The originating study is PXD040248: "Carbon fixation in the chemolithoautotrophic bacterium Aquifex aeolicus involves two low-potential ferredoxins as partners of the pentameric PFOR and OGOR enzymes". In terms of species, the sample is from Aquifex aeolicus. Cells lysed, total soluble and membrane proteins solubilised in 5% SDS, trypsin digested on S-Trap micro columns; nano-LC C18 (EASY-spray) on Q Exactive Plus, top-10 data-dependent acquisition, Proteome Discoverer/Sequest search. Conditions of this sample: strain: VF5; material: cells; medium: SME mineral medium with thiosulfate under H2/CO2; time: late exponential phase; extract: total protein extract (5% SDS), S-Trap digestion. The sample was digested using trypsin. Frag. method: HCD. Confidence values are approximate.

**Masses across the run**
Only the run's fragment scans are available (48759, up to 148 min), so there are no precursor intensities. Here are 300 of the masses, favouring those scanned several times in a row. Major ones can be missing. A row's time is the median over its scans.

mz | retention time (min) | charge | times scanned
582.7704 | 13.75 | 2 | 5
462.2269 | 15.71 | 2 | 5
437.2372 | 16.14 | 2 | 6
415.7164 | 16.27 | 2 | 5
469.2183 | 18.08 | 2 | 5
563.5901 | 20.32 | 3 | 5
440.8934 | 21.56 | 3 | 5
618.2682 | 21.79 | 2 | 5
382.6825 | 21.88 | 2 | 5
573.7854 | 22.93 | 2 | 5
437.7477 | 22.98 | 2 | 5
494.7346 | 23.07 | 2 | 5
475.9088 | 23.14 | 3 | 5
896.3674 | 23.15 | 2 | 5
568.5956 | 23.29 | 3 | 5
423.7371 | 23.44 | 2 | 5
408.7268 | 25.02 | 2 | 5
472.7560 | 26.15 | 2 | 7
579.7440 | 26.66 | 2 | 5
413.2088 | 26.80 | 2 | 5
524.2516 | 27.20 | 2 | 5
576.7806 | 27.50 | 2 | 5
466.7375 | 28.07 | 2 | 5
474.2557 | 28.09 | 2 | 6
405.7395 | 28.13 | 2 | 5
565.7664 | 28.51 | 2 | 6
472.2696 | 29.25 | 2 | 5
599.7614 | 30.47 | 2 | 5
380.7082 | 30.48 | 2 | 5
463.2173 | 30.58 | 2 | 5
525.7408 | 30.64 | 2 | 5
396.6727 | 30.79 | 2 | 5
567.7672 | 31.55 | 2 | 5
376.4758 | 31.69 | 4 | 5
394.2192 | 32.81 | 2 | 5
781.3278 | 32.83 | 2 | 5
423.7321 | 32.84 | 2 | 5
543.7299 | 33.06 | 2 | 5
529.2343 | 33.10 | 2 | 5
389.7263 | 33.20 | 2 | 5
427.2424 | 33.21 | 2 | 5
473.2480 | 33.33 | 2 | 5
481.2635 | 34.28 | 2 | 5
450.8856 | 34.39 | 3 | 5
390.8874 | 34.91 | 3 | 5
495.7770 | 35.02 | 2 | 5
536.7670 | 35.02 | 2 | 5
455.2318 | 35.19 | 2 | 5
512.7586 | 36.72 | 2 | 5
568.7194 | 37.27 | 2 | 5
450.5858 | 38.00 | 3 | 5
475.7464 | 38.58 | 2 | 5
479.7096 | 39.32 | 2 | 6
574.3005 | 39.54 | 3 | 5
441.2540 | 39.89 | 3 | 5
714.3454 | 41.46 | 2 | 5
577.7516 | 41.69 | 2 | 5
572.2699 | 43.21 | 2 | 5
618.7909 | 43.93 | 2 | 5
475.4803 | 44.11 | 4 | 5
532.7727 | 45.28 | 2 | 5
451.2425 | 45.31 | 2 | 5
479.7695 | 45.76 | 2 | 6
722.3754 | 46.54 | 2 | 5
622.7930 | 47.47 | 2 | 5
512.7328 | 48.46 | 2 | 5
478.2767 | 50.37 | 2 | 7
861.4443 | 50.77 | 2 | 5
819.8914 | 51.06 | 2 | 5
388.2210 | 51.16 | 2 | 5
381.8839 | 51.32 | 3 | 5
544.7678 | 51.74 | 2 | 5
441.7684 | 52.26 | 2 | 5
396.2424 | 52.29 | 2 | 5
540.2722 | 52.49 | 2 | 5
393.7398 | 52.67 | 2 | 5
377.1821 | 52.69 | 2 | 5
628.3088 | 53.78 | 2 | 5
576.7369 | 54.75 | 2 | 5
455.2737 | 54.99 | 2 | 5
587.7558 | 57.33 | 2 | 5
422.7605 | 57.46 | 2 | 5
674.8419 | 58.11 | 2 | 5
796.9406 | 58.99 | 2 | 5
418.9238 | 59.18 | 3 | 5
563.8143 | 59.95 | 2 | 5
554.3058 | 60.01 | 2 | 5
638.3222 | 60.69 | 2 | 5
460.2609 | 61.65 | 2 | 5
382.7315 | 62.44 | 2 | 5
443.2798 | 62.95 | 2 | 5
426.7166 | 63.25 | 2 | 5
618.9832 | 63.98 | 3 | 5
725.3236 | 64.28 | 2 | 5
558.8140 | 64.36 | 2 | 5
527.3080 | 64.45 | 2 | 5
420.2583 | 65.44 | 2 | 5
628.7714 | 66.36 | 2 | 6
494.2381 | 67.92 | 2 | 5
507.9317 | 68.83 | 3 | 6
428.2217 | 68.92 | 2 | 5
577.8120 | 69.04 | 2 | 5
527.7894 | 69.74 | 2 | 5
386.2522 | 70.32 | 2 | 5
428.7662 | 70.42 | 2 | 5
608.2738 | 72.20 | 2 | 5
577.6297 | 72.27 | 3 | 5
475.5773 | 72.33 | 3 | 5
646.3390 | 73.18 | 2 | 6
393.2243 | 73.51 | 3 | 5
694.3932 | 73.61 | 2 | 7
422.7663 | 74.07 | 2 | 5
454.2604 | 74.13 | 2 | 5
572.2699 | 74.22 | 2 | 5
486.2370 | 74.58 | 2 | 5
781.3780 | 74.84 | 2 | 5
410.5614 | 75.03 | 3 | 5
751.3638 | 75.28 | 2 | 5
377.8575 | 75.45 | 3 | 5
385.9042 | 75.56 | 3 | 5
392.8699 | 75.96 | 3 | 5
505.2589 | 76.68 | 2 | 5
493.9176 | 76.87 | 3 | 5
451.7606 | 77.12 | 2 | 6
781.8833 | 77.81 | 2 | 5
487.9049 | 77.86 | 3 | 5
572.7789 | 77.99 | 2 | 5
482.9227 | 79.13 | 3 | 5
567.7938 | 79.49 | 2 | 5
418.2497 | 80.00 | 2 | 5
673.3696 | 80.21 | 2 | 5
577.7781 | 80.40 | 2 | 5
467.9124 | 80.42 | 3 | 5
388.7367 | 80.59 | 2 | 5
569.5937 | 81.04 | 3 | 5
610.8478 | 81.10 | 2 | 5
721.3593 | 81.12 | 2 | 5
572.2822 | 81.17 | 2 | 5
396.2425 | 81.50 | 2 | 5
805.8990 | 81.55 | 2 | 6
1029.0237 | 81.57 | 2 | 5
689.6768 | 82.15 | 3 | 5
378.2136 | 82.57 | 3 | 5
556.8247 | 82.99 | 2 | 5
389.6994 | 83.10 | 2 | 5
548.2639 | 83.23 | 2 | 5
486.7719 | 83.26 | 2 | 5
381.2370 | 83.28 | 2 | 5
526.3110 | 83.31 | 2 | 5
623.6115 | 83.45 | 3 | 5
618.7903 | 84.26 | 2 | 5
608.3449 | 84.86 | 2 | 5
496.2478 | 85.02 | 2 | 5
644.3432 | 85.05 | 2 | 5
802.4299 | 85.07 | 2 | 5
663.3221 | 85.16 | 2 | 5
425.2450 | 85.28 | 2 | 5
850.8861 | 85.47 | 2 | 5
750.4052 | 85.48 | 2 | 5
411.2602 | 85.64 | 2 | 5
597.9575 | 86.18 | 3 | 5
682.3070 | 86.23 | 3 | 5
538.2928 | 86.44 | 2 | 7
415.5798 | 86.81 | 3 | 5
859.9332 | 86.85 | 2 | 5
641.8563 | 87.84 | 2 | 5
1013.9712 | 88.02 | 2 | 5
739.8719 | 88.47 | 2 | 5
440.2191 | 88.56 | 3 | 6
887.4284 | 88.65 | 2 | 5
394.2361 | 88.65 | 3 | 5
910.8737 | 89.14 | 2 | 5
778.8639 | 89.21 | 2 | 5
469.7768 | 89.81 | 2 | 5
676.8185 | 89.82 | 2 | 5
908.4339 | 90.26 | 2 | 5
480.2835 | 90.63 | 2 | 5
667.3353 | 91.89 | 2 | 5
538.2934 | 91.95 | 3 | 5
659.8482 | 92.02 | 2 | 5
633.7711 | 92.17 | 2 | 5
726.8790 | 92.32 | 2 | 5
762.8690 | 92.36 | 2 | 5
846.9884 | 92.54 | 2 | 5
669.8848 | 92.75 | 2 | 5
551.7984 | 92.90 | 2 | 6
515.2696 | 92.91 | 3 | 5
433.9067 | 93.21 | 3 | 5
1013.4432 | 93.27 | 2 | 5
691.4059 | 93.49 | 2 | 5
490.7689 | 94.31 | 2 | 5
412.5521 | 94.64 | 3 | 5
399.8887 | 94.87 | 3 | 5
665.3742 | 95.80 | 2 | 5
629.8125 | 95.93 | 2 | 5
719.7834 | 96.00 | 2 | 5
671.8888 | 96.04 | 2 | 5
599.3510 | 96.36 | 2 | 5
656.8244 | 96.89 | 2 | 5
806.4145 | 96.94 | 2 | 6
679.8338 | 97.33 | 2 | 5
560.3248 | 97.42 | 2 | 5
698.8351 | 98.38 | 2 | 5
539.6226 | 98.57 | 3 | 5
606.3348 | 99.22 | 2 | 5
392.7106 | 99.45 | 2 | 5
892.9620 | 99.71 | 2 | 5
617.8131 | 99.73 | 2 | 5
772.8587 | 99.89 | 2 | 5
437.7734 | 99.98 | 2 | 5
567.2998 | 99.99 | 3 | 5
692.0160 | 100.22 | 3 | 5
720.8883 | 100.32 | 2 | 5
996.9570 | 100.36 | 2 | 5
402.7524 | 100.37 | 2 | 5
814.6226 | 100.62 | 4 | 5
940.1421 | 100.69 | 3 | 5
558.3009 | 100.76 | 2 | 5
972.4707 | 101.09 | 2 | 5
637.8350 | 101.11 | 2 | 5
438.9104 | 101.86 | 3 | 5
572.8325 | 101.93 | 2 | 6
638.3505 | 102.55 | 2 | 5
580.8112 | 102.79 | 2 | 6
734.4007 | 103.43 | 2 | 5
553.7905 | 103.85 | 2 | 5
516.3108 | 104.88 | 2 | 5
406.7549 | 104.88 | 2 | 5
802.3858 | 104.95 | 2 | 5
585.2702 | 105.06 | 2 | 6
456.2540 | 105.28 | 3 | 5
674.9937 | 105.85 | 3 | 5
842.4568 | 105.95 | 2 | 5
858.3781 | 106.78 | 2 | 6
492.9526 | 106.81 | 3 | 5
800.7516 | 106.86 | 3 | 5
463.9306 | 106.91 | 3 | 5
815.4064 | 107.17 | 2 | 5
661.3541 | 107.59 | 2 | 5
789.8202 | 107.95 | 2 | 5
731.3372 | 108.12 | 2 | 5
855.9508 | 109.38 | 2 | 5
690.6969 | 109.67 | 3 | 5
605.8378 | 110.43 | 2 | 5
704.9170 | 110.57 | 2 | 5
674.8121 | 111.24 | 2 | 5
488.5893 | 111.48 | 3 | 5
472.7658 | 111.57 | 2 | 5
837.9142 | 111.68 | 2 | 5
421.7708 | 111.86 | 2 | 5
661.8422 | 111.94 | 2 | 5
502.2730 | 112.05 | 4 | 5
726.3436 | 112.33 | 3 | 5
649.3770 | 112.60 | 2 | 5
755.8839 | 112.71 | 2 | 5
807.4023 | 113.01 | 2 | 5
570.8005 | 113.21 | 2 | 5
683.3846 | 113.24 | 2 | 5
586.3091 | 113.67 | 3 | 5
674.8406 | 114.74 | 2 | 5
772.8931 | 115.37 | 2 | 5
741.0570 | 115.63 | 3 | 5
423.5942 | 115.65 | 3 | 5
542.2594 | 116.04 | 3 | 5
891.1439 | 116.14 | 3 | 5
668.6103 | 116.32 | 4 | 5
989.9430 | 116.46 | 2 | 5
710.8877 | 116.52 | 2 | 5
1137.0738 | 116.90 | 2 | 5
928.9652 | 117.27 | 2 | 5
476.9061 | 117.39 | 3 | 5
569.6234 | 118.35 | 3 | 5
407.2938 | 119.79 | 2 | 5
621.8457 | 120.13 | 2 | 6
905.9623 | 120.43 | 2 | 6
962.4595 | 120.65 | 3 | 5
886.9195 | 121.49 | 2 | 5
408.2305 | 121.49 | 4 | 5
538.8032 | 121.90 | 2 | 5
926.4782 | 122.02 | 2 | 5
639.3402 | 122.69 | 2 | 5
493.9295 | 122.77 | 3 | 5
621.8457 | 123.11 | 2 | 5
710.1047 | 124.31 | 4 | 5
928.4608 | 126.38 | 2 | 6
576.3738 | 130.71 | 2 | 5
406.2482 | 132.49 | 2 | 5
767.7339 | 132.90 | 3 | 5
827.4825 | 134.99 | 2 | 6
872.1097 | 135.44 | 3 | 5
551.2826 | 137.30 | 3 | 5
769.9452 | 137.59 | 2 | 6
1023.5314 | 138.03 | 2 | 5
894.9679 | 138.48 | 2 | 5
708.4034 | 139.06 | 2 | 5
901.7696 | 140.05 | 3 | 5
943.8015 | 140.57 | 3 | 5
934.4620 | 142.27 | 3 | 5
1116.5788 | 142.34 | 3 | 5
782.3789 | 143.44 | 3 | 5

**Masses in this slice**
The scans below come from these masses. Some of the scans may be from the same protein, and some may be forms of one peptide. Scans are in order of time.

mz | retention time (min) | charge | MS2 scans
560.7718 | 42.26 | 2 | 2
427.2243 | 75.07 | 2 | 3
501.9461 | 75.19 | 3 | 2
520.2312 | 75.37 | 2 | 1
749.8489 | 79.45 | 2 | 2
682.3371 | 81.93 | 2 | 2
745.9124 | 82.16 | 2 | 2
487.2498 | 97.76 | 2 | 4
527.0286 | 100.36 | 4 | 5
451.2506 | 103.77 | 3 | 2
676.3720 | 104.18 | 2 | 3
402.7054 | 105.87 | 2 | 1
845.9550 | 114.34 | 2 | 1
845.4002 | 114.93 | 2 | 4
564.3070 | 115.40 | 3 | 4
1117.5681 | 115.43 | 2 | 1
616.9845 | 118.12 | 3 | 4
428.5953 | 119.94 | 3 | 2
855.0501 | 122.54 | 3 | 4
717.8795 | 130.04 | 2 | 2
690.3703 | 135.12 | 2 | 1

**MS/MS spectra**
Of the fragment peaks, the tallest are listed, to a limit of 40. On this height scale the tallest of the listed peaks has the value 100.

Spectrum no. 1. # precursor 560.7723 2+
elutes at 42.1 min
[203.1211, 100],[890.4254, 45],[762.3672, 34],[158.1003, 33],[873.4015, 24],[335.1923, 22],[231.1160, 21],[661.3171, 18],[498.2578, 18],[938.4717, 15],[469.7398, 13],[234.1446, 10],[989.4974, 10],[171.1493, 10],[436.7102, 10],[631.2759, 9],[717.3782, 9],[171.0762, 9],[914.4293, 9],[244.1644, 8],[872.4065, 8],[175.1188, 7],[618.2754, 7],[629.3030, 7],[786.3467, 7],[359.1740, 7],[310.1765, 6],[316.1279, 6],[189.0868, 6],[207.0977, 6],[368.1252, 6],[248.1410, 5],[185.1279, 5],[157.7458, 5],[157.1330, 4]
Assignments: y2+ at 234.1446; y3+ at 335.1923; y4+ at 498.2578; y5+ at 661.3171; y6+ at 762.3672; y7+ at 890.4254; y8+ at 989.4974; b2+ at 231.1160; b3+ at 359.1740; b6+ at 786.3467; y7-H2O+ at 872.4065; y7-NH3+ at 873.4015; y7-H2O++ at 436.7102; a2+ at 203.1211; int. TS-H2O at 171.0762; int. TS at 189.0868
Proposed sequence: MVQTYYTSK - 0.99
From: Propionate--CoA ligase (acs, O67872)

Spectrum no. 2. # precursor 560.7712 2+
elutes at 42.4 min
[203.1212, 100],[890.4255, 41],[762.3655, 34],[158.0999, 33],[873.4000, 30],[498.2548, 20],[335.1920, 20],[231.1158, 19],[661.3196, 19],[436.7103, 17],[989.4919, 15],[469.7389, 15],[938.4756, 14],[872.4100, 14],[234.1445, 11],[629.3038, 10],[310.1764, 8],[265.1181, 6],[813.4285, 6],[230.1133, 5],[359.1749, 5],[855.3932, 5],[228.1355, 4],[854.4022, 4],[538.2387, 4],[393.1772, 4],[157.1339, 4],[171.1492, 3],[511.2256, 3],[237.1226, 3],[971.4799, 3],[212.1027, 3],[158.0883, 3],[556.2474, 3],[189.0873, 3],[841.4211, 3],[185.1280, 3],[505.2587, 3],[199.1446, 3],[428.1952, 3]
The same precursor as scan 1 and at about the same time. Shared peaks include that scan's b3+, y2+, y3+, y4+, y5+, y6+, y7+ and y8+.
Assignments: y2+ at 234.1445; y3+ at 335.1920; y4+ at 498.2548; y5+ at 661.3196; y6+ at 762.3655; y7+ at 890.4255; y8+ at 989.4919; b2+ at 231.1158; b3+ at 359.1749; y7-H2O+ at 872.4100; y7-NH3+ at 873.4000; y7-H2O++ at 436.7103; y8-H2O+ at 971.4799; a2+ at 203.1212; int. TS at 189.0873; int. QT-H2O at 212.1027; int. VQ at 228.1355; int. QT at 230.1133; int. TY-CO at 237.1226; int. TY at 265.1181; int. QTY at 393.1772
Proposed sequence: MVQTYYTSK - 0.99
From: Propionate--CoA ligase (acs, O67872)

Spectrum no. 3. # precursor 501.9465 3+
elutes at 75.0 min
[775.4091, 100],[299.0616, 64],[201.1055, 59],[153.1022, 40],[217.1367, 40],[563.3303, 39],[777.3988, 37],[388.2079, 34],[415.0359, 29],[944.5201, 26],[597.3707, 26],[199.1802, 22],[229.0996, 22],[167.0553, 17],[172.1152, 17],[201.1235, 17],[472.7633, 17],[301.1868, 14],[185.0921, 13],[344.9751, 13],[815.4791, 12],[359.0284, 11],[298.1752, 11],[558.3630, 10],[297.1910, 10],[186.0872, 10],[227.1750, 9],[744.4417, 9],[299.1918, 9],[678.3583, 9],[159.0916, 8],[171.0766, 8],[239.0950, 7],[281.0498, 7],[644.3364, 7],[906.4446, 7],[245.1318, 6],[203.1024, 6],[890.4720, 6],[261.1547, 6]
Assignments: y3+ at 301.1868; y6+ at 597.3707; y6++ at 299.1918; y9+ at 944.5201; y9++ at 472.7633; b2+ at 245.1318; a2+ at 217.1367
Proposed sequence: MITTIPSYPAKPGK - 0.65 / other - 0.35
From: Propionate--CoA ligase (acs, O67872), if the peptide is right

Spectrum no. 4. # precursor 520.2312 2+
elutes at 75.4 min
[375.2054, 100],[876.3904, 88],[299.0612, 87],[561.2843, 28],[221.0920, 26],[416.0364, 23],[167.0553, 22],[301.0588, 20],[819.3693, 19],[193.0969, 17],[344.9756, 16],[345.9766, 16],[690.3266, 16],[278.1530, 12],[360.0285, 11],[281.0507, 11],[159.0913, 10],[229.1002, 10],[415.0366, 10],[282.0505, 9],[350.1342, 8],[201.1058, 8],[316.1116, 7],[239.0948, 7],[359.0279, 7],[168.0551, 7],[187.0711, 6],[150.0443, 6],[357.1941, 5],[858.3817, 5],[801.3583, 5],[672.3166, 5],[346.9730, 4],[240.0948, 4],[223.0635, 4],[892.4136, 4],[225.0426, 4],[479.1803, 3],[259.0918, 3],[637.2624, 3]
Assignments: y2+ at 278.1530; y3+ at 375.2054; y4+ at 561.2843; y5+ at 690.3266; y6+ at 819.3693; y7+ at 876.3904; b2+ at 221.0920; b3+ at 350.1342; b4+ at 479.1803; y3-H2O+ at 357.1941; y5-H2O+ at 672.3166; y6-H2O+ at 801.3583; y7-H2O+ at 858.3817; a2+ at 193.0969; int. GE at 187.0711; int. PM-CO at 201.1058; int. PM at 229.1002; int. EE at 259.0918; int. GEE at 316.1116; imm W at 159.0913
Proposed sequence: YGEEWPMK - 0.99
From: Propionate--CoA ligase (acs, O67872)

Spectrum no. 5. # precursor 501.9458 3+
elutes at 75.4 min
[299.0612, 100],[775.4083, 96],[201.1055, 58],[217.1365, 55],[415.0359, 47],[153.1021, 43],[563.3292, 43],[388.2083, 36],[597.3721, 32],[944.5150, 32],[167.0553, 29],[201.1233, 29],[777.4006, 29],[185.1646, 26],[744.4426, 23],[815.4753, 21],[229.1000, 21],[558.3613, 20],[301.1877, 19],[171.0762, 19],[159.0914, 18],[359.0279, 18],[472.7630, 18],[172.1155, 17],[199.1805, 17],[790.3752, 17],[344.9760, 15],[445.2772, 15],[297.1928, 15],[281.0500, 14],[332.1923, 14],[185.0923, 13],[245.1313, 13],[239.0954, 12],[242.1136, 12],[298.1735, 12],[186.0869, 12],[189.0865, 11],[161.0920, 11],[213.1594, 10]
Assignments: y3+ at 301.1877; y6+ at 597.3721; y9+ at 944.5150; y9++ at 472.7630; b2+ at 245.1313; a2+ at 217.1365
Proposed sequence: MITTIPSYPAKPGK - 0.65 / other - 0.35
From: Propionate--CoA ligase (acs, O67872), if the peptide is right

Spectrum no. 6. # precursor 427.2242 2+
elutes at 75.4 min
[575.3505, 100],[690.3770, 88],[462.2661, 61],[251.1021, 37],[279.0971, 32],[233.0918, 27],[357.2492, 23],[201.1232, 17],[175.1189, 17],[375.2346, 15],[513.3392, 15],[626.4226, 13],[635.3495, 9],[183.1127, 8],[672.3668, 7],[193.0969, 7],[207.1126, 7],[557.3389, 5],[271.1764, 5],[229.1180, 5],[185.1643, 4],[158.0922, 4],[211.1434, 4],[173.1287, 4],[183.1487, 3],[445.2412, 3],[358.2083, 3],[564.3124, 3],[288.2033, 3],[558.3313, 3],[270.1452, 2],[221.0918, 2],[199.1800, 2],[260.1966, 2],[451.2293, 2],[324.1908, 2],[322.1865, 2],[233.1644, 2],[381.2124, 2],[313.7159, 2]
Assignments: y1+ at 175.1189; y2+ at 288.2033; y3+ at 375.2346; y4+ at 462.2661; y5+ at 575.3505; y6+ at 690.3770; b2+ at 279.0971; y1-NH3+ at 158.0922; y2-NH3+ at 271.1764; y3-NH3+ at 358.2083; y4-NH3+ at 445.2412; y5-H2O+ at 557.3389; y6-H2O+ at 672.3668; a2+ at 251.1021; int. LS-CO at 173.1287; int. LS-H2O at 183.1127; int. LS at 201.1232; int. DL at 229.1180
Proposed sequence: YDLSSLR - 0.99
From: Propionate--CoA ligase (acs, O67872)

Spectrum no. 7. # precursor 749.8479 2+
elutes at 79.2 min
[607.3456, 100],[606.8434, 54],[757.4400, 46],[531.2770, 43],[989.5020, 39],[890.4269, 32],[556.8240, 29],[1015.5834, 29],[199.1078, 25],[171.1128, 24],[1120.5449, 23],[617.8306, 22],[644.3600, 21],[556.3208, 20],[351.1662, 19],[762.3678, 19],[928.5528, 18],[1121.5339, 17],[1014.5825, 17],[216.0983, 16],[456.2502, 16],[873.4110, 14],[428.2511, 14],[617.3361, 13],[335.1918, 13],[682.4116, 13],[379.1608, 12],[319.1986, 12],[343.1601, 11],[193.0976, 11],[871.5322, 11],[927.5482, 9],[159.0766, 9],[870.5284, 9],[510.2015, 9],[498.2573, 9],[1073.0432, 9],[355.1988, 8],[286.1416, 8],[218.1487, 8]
Relative to scan 1, the neutral mass is about 378.15 Da heavier. Recurring here: scan 1's y3+, y4+, y6+, y7+ and y8+.
Assignments: y3+ at 335.1918; y4+ at 498.2573; y6+ at 762.3678; y7+ at 890.4269; y8+ at 989.5020; y9+ at 1120.5449; b2+ at 159.0766; b3+ at 216.0983; b4+ at 379.1608; b5+ at 510.2015; a4+ at 351.1662
Proposed sequence: TGGYMVQTYYTSK - 0.99
From: Propionate--CoA ligase (acs, O67872)

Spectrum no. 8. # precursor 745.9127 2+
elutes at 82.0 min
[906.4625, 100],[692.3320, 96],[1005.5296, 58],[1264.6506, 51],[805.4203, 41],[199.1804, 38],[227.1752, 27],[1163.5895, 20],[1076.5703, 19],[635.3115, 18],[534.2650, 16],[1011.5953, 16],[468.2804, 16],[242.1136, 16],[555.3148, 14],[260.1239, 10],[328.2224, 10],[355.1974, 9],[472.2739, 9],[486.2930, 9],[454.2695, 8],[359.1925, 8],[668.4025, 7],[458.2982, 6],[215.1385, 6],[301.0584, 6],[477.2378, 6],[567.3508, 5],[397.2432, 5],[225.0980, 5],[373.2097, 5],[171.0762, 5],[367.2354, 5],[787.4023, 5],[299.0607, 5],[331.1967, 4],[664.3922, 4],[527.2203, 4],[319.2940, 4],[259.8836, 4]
Assignments: y5+ at 477.2378; y6+ at 534.2650; y7+ at 635.3115; y8+ at 692.3320; y9+ at 805.4203; y10+ at 906.4625; y11+ at 1005.5296; y12+ at 1076.5703; y13+ at 1163.5895; y14+ at 1264.6506; b2+ at 227.1752; b3+ at 328.2224; b5+ at 486.2930; y9-H2O+ at 787.4023; b4-H2O+ at 397.2432; b5-H2O+ at 468.2804; b6-H2O+ at 567.3508; b7-H2O+ at 668.4025; a2+ at 199.1804; a5+ at 458.2982; int. IT at 215.1385; int. TSA-H2O at 242.1136; int. TSA at 260.1239; int. TSAV at 359.1925; int. ITSA at 373.2097
Proposed sequence: LITSAVTIGTGGTSGR - 0.99
From: Chloride channel protein (aq_439, O66750)

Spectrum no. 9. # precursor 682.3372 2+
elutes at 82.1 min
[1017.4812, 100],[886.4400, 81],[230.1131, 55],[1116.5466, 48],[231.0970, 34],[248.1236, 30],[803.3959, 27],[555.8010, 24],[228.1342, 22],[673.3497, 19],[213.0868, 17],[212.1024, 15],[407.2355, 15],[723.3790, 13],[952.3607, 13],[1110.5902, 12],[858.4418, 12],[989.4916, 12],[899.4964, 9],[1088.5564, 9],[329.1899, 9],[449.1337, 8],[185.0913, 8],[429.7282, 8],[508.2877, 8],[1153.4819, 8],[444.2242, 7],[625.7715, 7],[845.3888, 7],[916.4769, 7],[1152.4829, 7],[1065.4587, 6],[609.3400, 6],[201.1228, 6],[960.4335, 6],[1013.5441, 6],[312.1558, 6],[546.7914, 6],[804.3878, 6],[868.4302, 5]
Assignments: y2+ at 248.1236; b4+ at 407.2355; b5+ at 508.2877; b6+ at 609.3400; b8+ at 723.3790; b9+ at 886.4400; b10+ at 1017.4812; b11+ at 1116.5466; y2-H2O+ at 230.1131; y2-NH3+ at 231.0970; b9-H2O+ at 868.4302; a9+ at 858.4418; a10+ at 989.4916; a11+ at 1088.5564; int. VQ at 228.1342
Proposed sequence: GVLHTTGGYMVQT - 0.99
From: Propionate--CoA ligase (acs, O67872)

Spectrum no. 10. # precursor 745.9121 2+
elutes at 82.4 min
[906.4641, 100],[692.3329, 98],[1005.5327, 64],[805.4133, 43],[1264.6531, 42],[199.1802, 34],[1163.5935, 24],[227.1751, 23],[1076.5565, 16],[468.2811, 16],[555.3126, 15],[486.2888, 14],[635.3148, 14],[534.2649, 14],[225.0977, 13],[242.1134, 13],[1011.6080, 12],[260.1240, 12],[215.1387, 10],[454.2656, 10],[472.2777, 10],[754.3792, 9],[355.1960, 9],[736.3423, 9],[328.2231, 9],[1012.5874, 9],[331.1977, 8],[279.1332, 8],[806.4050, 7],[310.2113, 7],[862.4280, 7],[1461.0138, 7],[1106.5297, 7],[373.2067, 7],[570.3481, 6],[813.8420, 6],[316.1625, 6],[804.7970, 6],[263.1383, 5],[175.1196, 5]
The same precursor as scan 8 and at about the same time. Recurring here: scan 8's y7+, y8+, y9+, y10+, y11+, y12+, y13+ and y14+.
Assignments: y1+ at 175.1196; y6+ at 534.2649; y7+ at 635.3148; y8+ at 692.3329; y9+ at 805.4133; y10+ at 906.4641; y11+ at 1005.5327; y12+ at 1076.5565; y13+ at 1163.5935; y14+ at 1264.6531; b2+ at 227.1751; b3+ at 328.2231; b5+ at 486.2888; b3-H2O+ at 310.2113; b5-H2O+ at 468.2811; a2+ at 199.1802; int. IT at 215.1387; int. TSA-H2O at 242.1134; int. TSA at 260.1240; int. ITSA at 373.2067
Proposed sequence: LITSAVTIGTGGTSGR - 0.99
From: Chloride channel protein (aq_439, O66750)

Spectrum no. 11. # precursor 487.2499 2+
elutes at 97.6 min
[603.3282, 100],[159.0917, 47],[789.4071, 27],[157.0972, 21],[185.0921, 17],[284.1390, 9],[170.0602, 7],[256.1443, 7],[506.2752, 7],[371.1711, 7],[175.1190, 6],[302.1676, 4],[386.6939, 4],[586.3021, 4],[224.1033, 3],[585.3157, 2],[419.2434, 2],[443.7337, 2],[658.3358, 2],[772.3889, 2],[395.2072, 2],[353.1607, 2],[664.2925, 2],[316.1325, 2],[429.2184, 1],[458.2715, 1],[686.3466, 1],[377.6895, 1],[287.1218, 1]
Assignments: y1+ at 175.1190; y3+ at 419.2434; y4+ at 506.2752; y5+ at 603.3282; y5++ at 302.1676; y6+ at 789.4071; y6++ at 395.2072; y7++ at 443.7337; b2+ at 185.0921; b3+ at 371.1711; y5-H2O+ at 585.3157; y5-NH3+ at 586.3021; y6-NH3++ at 386.6939; b3-H2O+ at 353.1607; a2+ at 157.0972; int. PW-CO at 256.1443; int. PW at 284.1390; int. PSM at 316.1325; int. PSML at 429.2184; imm W at 159.0917
Proposed sequence: SPWPSMLR - 0.99
From: Propionate--CoA ligase (acs, O67872)

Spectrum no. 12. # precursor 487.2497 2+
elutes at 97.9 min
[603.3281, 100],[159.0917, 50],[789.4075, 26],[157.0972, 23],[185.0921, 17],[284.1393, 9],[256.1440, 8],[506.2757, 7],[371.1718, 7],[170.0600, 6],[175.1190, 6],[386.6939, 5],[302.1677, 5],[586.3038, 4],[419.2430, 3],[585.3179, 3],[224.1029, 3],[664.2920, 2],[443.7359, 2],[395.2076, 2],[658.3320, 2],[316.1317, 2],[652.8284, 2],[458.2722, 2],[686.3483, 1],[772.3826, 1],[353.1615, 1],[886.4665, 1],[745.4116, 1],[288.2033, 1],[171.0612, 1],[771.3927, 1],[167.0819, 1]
Same precursor as scan 11 and at about the same time. The peaks in common include scan 11's y1+, y3+, y4+, y5+, y5++, y6+, y6++ and y7++.
Assignments: y1+ at 175.1190; y2+ at 288.2033; y3+ at 419.2430; y4+ at 506.2757; y5+ at 603.3281; y5++ at 302.1677; y6+ at 789.4075; y6++ at 395.2076; y7+ at 886.4665; y7++ at 443.7359; b2+ at 185.0921; b3+ at 371.1718; y5-H2O+ at 585.3179; y5-NH3+ at 586.3038; y6-H2O+ at 771.3927; y6-NH3+ at 772.3826; y6-NH3++ at 386.6939; b2-H2O+ at 167.0819; b3-H2O+ at 353.1615; a2+ at 157.0972; int. PW-CO at 256.1440; int. PW at 284.1393; int. PSM at 316.1317; imm W at 159.0917
Proposed sequence: SPWPSMLR - 0.99
From: Propionate--CoA ligase (acs, O67872)

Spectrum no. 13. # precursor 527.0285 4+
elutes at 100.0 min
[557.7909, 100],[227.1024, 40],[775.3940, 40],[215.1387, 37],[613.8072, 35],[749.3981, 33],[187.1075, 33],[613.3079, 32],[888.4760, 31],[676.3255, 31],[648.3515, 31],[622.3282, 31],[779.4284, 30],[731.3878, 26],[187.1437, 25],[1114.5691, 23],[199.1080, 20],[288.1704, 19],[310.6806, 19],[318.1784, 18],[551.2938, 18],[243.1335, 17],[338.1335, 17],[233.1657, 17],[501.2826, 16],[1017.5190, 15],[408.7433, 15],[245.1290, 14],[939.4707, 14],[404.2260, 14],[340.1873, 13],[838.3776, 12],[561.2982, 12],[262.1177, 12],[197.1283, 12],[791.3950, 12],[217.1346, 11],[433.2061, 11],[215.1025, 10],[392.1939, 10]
Assignments: y3+ at 318.1784; y4+ at 433.2061; y5+ at 561.2982; y6+ at 676.3255; y7+ at 775.3940; y8+ at 888.4760; y9+ at 1017.5190; y10+ at 1114.5691; y10++ at 557.7909; b5+ at 501.2826; b6+ at 648.3515; b7+ at 749.3981; y11-H2O++ at 613.3079; b7-H2O+ at 731.3878; int. VD-CO at 187.1075; int. TI-CO at 187.1437; int. TI-H2O at 197.1283; int. EP-CO at 199.1080; int. VD at 215.1025; int. TI at 215.1387; int. PF-CO at 217.1346; int. EP at 227.1024; int. IE at 243.1335; int. PF at 245.1290; int. IEP at 340.1873; int. PFF at 392.1939; y11-H2O++ 13C at 613.8072
Proposed sequence: AGKPFFTIEPEIVDKDGNK - 0.99
From: Propionate--CoA ligase (acs, O67872)

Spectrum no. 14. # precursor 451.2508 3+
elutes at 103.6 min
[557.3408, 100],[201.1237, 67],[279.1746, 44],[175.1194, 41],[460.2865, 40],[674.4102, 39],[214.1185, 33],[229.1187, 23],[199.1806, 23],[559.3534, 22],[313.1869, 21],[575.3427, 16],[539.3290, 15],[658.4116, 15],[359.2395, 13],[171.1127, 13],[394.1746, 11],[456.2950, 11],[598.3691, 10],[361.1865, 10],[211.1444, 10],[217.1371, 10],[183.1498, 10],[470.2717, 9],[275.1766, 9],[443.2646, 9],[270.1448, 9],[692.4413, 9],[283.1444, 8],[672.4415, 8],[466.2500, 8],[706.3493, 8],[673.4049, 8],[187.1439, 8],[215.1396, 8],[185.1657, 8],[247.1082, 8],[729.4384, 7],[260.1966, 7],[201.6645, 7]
Assignments: y1+ at 175.1194; y3+ at 359.2395; y4+ at 460.2865; y5+ at 557.3408; y5++ at 279.1746; b2+ at 214.1185; b3+ at 313.1869; y4-NH3+ at 443.2646; y5-H2O+ at 539.3290; b6-H2O+ at 706.3493; int. TAP at 270.1448; int. NVF at 361.1865
Proposed sequence: VNVFYTAPTAIR - 0.99
From: Propionate--CoA ligase (acs, O67872)

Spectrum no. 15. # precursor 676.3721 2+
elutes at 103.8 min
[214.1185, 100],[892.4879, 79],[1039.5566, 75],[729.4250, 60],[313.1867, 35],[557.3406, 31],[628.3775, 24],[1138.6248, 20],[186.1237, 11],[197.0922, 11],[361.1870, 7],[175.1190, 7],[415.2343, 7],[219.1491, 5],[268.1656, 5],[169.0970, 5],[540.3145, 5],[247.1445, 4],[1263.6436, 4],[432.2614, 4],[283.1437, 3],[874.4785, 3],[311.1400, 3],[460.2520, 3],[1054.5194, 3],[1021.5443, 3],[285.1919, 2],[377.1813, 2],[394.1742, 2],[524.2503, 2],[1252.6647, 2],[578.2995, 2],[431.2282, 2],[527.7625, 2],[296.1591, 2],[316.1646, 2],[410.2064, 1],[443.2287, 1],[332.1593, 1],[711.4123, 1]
The same neutral mass as scan 14, at another charge and at about the same time. The peaks in common include scan 14's b2+, b3+, y1+ and y5+.
Assignments: y1+ at 175.1190; y5+ at 557.3406; y6+ at 628.3775; y7+ at 729.4250; y8+ at 892.4879; y9+ at 1039.5566; y10+ at 1138.6248; y11+ at 1252.6647; b2+ at 214.1185; b3+ at 313.1867; b4+ at 460.2520; y5-NH3+ at 540.3145; y7-H2O+ at 711.4123; y8-H2O+ at 874.4785; y9-H2O+ at 1021.5443; b2-NH3+ at 197.0922; b3-NH3+ at 296.1591; b4-NH3+ at 443.2287; a2+ at 186.1237; a3+ at 285.1919; a4+ at 432.2614; int. AP at 169.0970; int. VF-CO at 219.1491; int. VF at 247.1445; int. FY-CO at 283.1437; int. FY at 311.1400; int. NVF at 361.1870; int. VFY at 410.2064; int. NVFY at 524.2503
Proposed sequence: VNVFYTAPTAIR - 0.99
From: Propionate--CoA ligase (acs, O67872)

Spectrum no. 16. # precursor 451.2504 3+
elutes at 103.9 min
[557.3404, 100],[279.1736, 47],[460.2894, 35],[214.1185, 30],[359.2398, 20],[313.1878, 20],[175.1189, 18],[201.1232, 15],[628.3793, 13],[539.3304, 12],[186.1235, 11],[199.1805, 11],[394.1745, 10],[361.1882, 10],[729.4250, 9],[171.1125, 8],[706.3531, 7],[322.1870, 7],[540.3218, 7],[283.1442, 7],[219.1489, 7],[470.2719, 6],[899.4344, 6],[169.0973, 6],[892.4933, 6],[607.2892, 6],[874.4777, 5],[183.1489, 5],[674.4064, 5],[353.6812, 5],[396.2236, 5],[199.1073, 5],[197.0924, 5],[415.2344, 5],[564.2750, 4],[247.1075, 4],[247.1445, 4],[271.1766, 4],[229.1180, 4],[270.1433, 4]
The same neutral mass as scan 15, at another charge and at about the same time. Shared peaks include that scan's b2+, b3+, y1+, y5+, y6+, y7+ and y8+.
Assignments: y1+ at 175.1189; y3+ at 359.2398; y4+ at 460.2894; y5+ at 557.3404; y5++ at 279.1736; y6+ at 628.3793; y7+ at 729.4250; y8+ at 892.4933; b2+ at 214.1185; b3+ at 313.1878; y2-NH3+ at 271.1766; y5-H2O+ at 539.3304; y8-H2O+ at 874.4777; b2-NH3+ at 197.0924; b6-H2O+ at 706.3531; a2+ at 186.1235; int. AP at 169.0973; int. PT-CO at 171.1125; int. PT at 199.1073; int. VF-CO at 219.1489; int. VF at 247.1445; int. TAP at 270.1433; int. NVF at 361.1882
Proposed sequence: VNVFYTAPTAIR - 0.99
From: Propionate--CoA ligase (acs, O67872)

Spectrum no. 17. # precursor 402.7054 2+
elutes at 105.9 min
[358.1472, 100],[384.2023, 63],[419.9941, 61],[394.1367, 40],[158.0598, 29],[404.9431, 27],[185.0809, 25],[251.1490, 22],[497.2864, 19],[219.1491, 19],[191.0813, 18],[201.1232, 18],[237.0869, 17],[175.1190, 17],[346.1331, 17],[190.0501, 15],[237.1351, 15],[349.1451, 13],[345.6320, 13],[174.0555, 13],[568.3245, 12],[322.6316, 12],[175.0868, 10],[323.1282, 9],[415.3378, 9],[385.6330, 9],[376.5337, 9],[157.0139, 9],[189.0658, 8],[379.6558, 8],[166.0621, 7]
Assignments: no ion series assigned
Proposed sequence: not identified

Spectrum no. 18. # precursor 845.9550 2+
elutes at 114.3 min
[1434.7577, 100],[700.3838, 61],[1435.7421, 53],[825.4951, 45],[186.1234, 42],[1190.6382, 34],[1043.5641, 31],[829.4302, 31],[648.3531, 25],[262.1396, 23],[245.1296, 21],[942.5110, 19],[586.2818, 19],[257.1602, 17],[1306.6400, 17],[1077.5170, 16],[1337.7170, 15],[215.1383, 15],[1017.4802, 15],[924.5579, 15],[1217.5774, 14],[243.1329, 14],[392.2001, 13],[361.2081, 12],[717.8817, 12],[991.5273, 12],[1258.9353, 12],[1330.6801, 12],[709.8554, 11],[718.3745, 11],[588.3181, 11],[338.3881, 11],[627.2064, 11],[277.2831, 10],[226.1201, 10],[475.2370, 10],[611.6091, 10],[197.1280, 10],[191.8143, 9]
Against scan 13, the neutral mass is about 414.19 Da lighter. Shared peaks include that scan's b6+. Moved by the same mass: scan 13's y6+ to 262.1396 (y2+ here), y7+ to 361.2081 (y3+ here), y10+ to 700.3838 (y6+ here).
Assignments: y2+ at 262.1396; y3+ at 361.2081; y6+ at 700.3838; y7+ at 829.4302; y8+ at 942.5110; y9+ at 1043.5641; y10+ at 1190.6382; y11+ at 1337.7170; y12+ at 1434.7577; y12++ at 717.8817; b3+ at 257.1602; b6+ at 648.3531; b9+ at 991.5273; b12+ at 1330.6801; int. GK at 186.1234; int. TI-H2O at 197.1280; int. TI at 215.1383; int. IE at 243.1329; int. PF at 245.1296; int. PFF at 392.2001
Proposed sequence: AGKPFFTIEPEIVDK - 0.99
From: Propionate--CoA ligase (acs, O67872)

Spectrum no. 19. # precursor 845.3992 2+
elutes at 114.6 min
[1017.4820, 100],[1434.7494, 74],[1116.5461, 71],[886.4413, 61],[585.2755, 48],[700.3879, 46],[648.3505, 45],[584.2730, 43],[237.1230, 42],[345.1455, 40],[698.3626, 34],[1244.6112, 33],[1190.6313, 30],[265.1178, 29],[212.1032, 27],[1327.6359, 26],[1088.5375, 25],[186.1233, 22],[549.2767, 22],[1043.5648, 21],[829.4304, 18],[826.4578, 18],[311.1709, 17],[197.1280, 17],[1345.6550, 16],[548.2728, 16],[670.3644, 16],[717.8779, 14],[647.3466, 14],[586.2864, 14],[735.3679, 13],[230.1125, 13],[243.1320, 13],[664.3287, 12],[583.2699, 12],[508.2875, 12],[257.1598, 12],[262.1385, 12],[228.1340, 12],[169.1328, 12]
Relative to scan 9, the neutral mass is about 326.12 Da heavier. The peaks in common include that scan's b5+, b9+, b10+ and b11+.
Assignments: y2+ at 345.1455; b5+ at 508.2875; b9+ at 886.4413; b10+ at 1017.4820; b11+ at 1116.5461; b12+ at 1244.6112; b13+ at 1345.6550; b7-H2O+ at 648.3505; b13-H2O+ at 1327.6359; b13-H2O++ at 664.3287
Proposed sequence: GVLHTTGGYMVQTYY - 0.90
From: Propionate--CoA ligase (acs, O67872)

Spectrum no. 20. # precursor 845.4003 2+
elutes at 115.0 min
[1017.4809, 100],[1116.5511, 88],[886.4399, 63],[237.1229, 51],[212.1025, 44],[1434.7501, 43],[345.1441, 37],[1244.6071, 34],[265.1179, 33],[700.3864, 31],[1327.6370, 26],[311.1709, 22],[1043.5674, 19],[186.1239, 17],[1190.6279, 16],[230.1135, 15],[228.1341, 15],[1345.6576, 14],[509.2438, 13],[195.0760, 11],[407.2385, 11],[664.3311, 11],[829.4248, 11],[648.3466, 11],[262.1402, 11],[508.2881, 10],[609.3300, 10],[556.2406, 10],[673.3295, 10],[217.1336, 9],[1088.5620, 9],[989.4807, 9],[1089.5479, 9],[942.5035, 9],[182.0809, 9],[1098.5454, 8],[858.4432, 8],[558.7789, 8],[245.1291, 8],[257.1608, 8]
Same precursor as scan 19 and at about the same time. The peaks in common include that scan's b5+, b9+, b10+, b11+, b12+, b13+ and y2+.
Assignments: y1+ at 182.0809; y2+ at 345.1441; b4+ at 407.2385; b5+ at 508.2881; b6+ at 609.3300; b9+ at 886.4399; b10+ at 1017.4809; b10++ at 509.2438; b11+ at 1116.5511; b11++ at 558.7789; b12+ at 1244.6071; b13+ at 1345.6576; y4-H2O+ at 556.2406; b7-H2O+ at 648.3466; b11-H2O+ at 1098.5454; b13-H2O+ at 1327.6370; b13-H2O++ at 664.3311; a9+ at 858.4432; a10+ at 989.4807; int. QT-H2O at 212.1025; int. VQ at 228.1341; int. QT at 230.1135; int. TY-CO at 237.1229; int. TY at 265.1179
Proposed sequence: GVLHTTGGYMVQTYY - 0.99
From: Propionate--CoA ligase (acs, O67872)

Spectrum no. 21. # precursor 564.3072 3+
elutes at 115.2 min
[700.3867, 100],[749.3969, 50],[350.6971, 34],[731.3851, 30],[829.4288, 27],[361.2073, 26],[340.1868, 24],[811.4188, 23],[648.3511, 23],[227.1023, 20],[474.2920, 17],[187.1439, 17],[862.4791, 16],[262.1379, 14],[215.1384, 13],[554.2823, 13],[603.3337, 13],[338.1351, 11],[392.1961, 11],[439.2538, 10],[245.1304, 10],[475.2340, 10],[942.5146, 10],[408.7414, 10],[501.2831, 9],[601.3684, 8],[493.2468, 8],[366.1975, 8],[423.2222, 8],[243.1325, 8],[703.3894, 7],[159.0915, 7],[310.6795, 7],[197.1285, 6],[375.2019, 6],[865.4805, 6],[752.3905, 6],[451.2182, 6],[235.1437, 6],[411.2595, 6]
Same neutral mass as scan 18, at another charge. Shared peaks include that scan's b6+, y2+, y3+, y6+, y7+ and y8+.
Assignments: y2+ at 262.1379; y3+ at 361.2073; y4+ at 474.2920; y5+ at 603.3337; y6+ at 700.3867; y6++ at 350.6971; y7+ at 829.4288; y8+ at 942.5146; b5+ at 501.2831; b6+ at 648.3511; b7+ at 749.3969; b7++ at 375.2019; b8+ at 862.4791; y7-H2O+ at 811.4188; b7-H2O+ at 731.3851; b7-H2O++ at 366.1975; int. TI-CO at 187.1439; int. TI-H2O at 197.1285; int. TI at 215.1384; int. EP at 227.1023; int. IE at 243.1325; int. PF at 245.1304; int. IEP at 340.1868; int. PFF at 392.1961; int. PEIV at 439.2538; int. PFFT at 493.2468; int. PEIVD at 554.2823
Proposed sequence: AGKPFFTIEPEIVDK - 0.99
From: Propionate--CoA ligase (acs, O67872)

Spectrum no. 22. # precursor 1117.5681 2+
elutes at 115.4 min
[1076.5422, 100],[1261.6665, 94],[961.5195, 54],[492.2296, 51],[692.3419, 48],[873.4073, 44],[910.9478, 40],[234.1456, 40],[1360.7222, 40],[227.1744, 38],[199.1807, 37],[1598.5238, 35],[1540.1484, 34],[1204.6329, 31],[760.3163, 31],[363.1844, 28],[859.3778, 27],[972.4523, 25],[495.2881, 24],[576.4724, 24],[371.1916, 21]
Assignments: no ion series assigned
Proposed sequence: no peptide assigned

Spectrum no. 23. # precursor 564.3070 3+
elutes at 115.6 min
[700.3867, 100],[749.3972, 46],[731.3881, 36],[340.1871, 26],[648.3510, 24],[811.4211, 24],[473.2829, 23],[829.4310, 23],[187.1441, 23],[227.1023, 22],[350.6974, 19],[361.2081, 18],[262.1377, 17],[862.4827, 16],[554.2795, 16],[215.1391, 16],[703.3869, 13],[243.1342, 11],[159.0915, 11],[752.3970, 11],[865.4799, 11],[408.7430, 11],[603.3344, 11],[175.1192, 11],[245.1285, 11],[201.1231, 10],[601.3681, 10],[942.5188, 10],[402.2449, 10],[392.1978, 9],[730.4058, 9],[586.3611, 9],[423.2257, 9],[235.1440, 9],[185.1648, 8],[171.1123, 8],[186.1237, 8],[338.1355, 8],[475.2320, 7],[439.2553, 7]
The same precursor as scan 21 and at about the same time. The peaks in common include that scan's b8+, y2+, y3+, y5+, y6+, y6++, y7+ and y8+.
Assignments: y2+ at 262.1377; y3+ at 361.2081; y5+ at 603.3344; y6+ at 700.3867; y6++ at 350.6974; y7+ at 829.4310; y8+ at 942.5188; b6+ at 648.3510; b7+ at 749.3972; b8+ at 862.4827; y7-H2O+ at 811.4211; b7-H2O+ at 731.3881; int. GK at 186.1237; int. TI-CO at 187.1441; int. TI at 215.1391; int. EP at 227.1023; int. IE at 243.1342; int. PF at 245.1285; int. IEP at 340.1871; int. PFF at 392.1978; int. PEIV at 439.2553; int. PEIVD at 554.2795
Proposed sequence: AGKPFFTIEPEIVDK - 0.99
From: Propionate--CoA ligase (acs, O67872)

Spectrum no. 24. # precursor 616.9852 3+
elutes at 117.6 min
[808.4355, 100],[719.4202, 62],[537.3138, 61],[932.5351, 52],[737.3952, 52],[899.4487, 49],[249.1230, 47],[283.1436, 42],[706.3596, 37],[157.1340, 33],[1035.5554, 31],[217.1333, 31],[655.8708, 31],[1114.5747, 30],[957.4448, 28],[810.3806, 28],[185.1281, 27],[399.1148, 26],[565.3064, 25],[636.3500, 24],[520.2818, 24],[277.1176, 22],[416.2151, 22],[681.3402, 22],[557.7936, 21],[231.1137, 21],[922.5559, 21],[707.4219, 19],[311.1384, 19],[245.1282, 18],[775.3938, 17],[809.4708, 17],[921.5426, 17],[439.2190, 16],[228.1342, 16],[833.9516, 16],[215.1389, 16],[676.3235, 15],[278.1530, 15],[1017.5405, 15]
Relative to scan 13, this peptide measures about 256.15 Da lighter. Recurring here: that scan's y6+, y7+, y10+ and y10++. Moved by the same mass: scan 13's b5+ to 245.1282 (b2+ here).
Assignments: y6+ at 676.3235; y7+ at 775.3938; y10+ at 1114.5747; y10++ at 557.7936; b2+ at 245.1282; a2+ at 217.1333
Proposed sequence: PFFTIEPEIVDKDGNK - 0.75 / other - 0.25
From: Propionate--CoA ligase (acs, O67872), if the peptide is right

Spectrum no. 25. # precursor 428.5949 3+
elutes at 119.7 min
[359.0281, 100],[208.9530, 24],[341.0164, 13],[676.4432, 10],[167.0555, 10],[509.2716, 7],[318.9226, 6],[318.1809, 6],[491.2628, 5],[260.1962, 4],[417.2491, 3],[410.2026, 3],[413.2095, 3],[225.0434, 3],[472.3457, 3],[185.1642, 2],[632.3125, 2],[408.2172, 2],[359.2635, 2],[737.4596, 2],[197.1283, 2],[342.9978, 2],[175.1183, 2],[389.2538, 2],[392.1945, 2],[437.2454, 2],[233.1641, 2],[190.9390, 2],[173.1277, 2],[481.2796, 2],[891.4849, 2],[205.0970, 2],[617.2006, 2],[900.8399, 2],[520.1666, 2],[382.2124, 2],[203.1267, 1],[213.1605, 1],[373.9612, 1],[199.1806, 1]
Assignments: y2+ at 260.1962; y3+ at 359.2635; y4+ at 472.3457; y6+ at 676.4432; b2+ at 197.1283; b4+ at 408.2172; b5+ at 509.2716; b5-H2O+ at 491.2628
Proposed sequence: VPPNTVGFLVIK - 0.90
From: Propionate--CoA ligase (acs, O67872)

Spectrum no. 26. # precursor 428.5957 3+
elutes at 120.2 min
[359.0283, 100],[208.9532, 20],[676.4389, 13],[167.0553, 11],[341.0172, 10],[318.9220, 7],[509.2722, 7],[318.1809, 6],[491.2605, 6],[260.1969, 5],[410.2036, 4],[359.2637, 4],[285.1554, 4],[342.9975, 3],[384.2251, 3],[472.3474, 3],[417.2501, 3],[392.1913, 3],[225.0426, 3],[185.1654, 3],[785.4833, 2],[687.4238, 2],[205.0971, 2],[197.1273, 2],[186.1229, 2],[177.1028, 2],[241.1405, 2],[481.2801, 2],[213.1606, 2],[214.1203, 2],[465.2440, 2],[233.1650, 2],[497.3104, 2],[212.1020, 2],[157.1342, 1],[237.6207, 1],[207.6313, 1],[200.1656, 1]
Same precursor as scan 25. Shared peaks include scan 25's b2+, b5+, y2+, y3+, y4+ and y6+.
Assignments: y2+ at 260.1969; y3+ at 359.2637; y4+ at 472.3474; y6+ at 676.4389; b2+ at 197.1273; b5+ at 509.2722; b5-H2O+ at 491.2605
Proposed sequence: VPPNTVGFLVIK - 0.99
From: Propionate--CoA ligase (acs, O67872)

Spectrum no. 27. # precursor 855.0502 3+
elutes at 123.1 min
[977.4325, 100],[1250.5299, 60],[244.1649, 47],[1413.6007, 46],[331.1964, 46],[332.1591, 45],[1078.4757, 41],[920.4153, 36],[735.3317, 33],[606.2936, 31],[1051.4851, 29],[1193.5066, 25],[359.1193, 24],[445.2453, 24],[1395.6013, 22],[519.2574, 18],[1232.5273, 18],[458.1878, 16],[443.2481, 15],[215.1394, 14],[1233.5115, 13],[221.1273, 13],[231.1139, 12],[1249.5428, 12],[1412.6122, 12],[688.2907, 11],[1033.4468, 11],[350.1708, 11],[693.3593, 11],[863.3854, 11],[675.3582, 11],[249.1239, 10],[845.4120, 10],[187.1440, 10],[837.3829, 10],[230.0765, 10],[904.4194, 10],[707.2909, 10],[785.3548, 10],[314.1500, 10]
Assignments: no ion series assigned
Proposed sequence: no reliable match

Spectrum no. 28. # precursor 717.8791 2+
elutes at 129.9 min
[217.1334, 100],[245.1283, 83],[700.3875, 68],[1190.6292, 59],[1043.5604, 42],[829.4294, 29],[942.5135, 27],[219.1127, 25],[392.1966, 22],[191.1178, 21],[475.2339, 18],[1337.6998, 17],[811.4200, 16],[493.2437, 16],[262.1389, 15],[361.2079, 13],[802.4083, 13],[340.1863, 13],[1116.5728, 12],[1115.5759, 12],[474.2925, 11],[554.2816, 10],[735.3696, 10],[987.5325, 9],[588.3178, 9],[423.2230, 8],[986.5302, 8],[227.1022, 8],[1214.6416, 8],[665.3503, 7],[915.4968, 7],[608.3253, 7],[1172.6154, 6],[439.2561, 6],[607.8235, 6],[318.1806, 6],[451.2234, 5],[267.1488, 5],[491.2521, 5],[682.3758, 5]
Compared with scan 18, the neutral mass is about 256.15 Da lighter. Shared peaks include that scan's y2+, y3+, y6+, y7+, y8+, y9+, y10+ and y11+. Shifted by that mass: scan 18's b6+ to 392.1966 (b3+ here), b9+ to 735.3696 (b6+ here).
Assignments: y2+ at 262.1389; y3+ at 361.2079; y4+ at 474.2925; y6+ at 700.3875; y7+ at 829.4294; y8+ at 942.5135; y9+ at 1043.5604; y10+ at 1190.6292; y11+ at 1337.6998; b2+ at 245.1283; b3+ at 392.1966; b4+ at 493.2437; b6+ at 735.3696; y6-H2O+ at 682.3758; y7-H2O+ at 811.4200; y10-H2O+ at 1172.6154; b4-H2O+ at 475.2339; b5-H2O+ at 588.3178; a2+ at 217.1334; int. EP at 227.1022; int. IEP at 340.1863; int. PEIV at 439.2561; int. FTIE at 491.2521; int. PEIVD at 554.2816
Proposed sequence: PFFTIEPEIVDK - 0.99
From: Propionate--CoA ligase (acs, O67872)

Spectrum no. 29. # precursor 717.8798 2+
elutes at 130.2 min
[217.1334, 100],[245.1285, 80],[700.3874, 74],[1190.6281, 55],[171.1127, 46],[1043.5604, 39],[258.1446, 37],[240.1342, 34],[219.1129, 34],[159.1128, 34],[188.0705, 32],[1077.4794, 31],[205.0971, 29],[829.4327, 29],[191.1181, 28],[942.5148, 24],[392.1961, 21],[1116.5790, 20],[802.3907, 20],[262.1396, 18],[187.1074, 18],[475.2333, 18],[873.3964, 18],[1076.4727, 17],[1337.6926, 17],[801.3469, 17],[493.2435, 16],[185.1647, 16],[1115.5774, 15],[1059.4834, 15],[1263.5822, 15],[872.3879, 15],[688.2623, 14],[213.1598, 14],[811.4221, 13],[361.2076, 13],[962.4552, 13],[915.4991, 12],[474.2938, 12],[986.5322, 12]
The same precursor as scan 28 and at about the same time. The peaks in common include scan 28's y3+, y4+, y6+, y7+, y8+, y9+, y10+ and y11+.
Assignments: y2+ at 262.1396; y3+ at 361.2076; y4+ at 474.2938; y6+ at 700.3874; y7+ at 829.4327; y8+ at 942.5148; y9+ at 1043.5604; y10+ at 1190.6281; y11+ at 1337.6926; b2+ at 245.1285; b3+ at 392.1961; b4+ at 493.2435; y7-H2O+ at 811.4221; b4-H2O+ at 475.2333; a2+ at 217.1334; int. IV-CO at 185.1647; int. IV at 213.1598
Proposed sequence: PFFTIEPEIVDK - 0.99
From: Propionate--CoA ligase (acs, O67872)

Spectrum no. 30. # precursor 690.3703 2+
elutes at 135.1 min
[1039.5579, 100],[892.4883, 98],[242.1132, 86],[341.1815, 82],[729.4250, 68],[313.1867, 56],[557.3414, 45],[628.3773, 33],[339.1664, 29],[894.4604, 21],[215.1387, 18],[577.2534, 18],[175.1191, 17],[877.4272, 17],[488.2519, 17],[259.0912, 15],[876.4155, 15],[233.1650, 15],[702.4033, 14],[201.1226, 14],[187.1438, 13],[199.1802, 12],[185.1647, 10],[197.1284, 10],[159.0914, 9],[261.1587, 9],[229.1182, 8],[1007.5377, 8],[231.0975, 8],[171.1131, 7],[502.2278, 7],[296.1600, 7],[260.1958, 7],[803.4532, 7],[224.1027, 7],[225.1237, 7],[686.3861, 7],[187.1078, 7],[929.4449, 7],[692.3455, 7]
Compared with scan 14, the neutral mass is about 28.00 Da heavier. Recurring here: that scan's y1+ and y5+. Moved by the same mass: that scan's b2+ to 242.1132, b3+ to 341.1815.
Assignments: y1+ at 175.1191; y5+ at 557.3414; y6+ at 628.3773; y7+ at 729.4250; y8+ at 892.4883; y9+ at 1039.5579; b2+ at 242.1132; b3+ at 341.1815; b4+ at 488.2519; b2-H2O+ at 224.1027; a3+ at 313.1867
Proposed sequence: [+27.9949]-VNVFYTAPTAIR - 0.90
From: Propionate--CoA ligase (acs, O67872)

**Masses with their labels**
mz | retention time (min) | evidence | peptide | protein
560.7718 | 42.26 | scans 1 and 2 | MVQTYYTSK | acs
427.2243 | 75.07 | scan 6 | YDLSSLR | acs
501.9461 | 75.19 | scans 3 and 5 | MITTIPSYPAKPGK (uncertain) | acs, if the peptide is right
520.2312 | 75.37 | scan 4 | YGEEWPMK | acs
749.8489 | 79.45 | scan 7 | TGGYMVQTYYTSK | acs
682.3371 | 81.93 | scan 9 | GVLHTTGGYMVQT | acs
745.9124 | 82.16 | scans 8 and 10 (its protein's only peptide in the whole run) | LITSAVTIGTGGTSGR | Chloride channel protein (O66750) (rests on one peptide)
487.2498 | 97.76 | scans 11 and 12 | SPWPSMLR | acs
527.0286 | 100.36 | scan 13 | AGKPFFTIEPEIVDKDGNK | acs
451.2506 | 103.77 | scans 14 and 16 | VNVFYTAPTAIR | acs
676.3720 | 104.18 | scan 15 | VNVFYTAPTAIR | acs
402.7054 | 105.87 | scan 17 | unassigned | -
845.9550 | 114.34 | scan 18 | AGKPFFTIEPEIVDK | acs
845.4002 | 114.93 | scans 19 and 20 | GVLHTTGGYMVQTYY | acs
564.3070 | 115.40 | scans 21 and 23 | AGKPFFTIEPEIVDK | acs
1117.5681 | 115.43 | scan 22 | unassigned | -
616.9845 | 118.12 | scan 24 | PFFTIEPEIVDKDGNK (uncertain) | acs, if the peptide is right
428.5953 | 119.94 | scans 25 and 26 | VPPNTVGFLVIK | acs
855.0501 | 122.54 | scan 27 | unassigned | -
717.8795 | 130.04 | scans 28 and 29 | PFFTIEPEIVDK | acs
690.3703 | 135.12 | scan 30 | [+27.9949]-VNVFYTAPTAIR | acs

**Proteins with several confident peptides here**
- Scans 1, 2, 4, 6, 7, 9, 11, 12, 13, 14, 15, 16, 18, 19, 20, 21, 23, 25, 26, 28, 29 and 30: 12 peptides of Propionate--CoA ligase (acs, O67872). These scans cover residues 274-291, 352-363, 368-382 and 437-475 of its 510 residues. Scans 3, 5 and 24 may belong here too.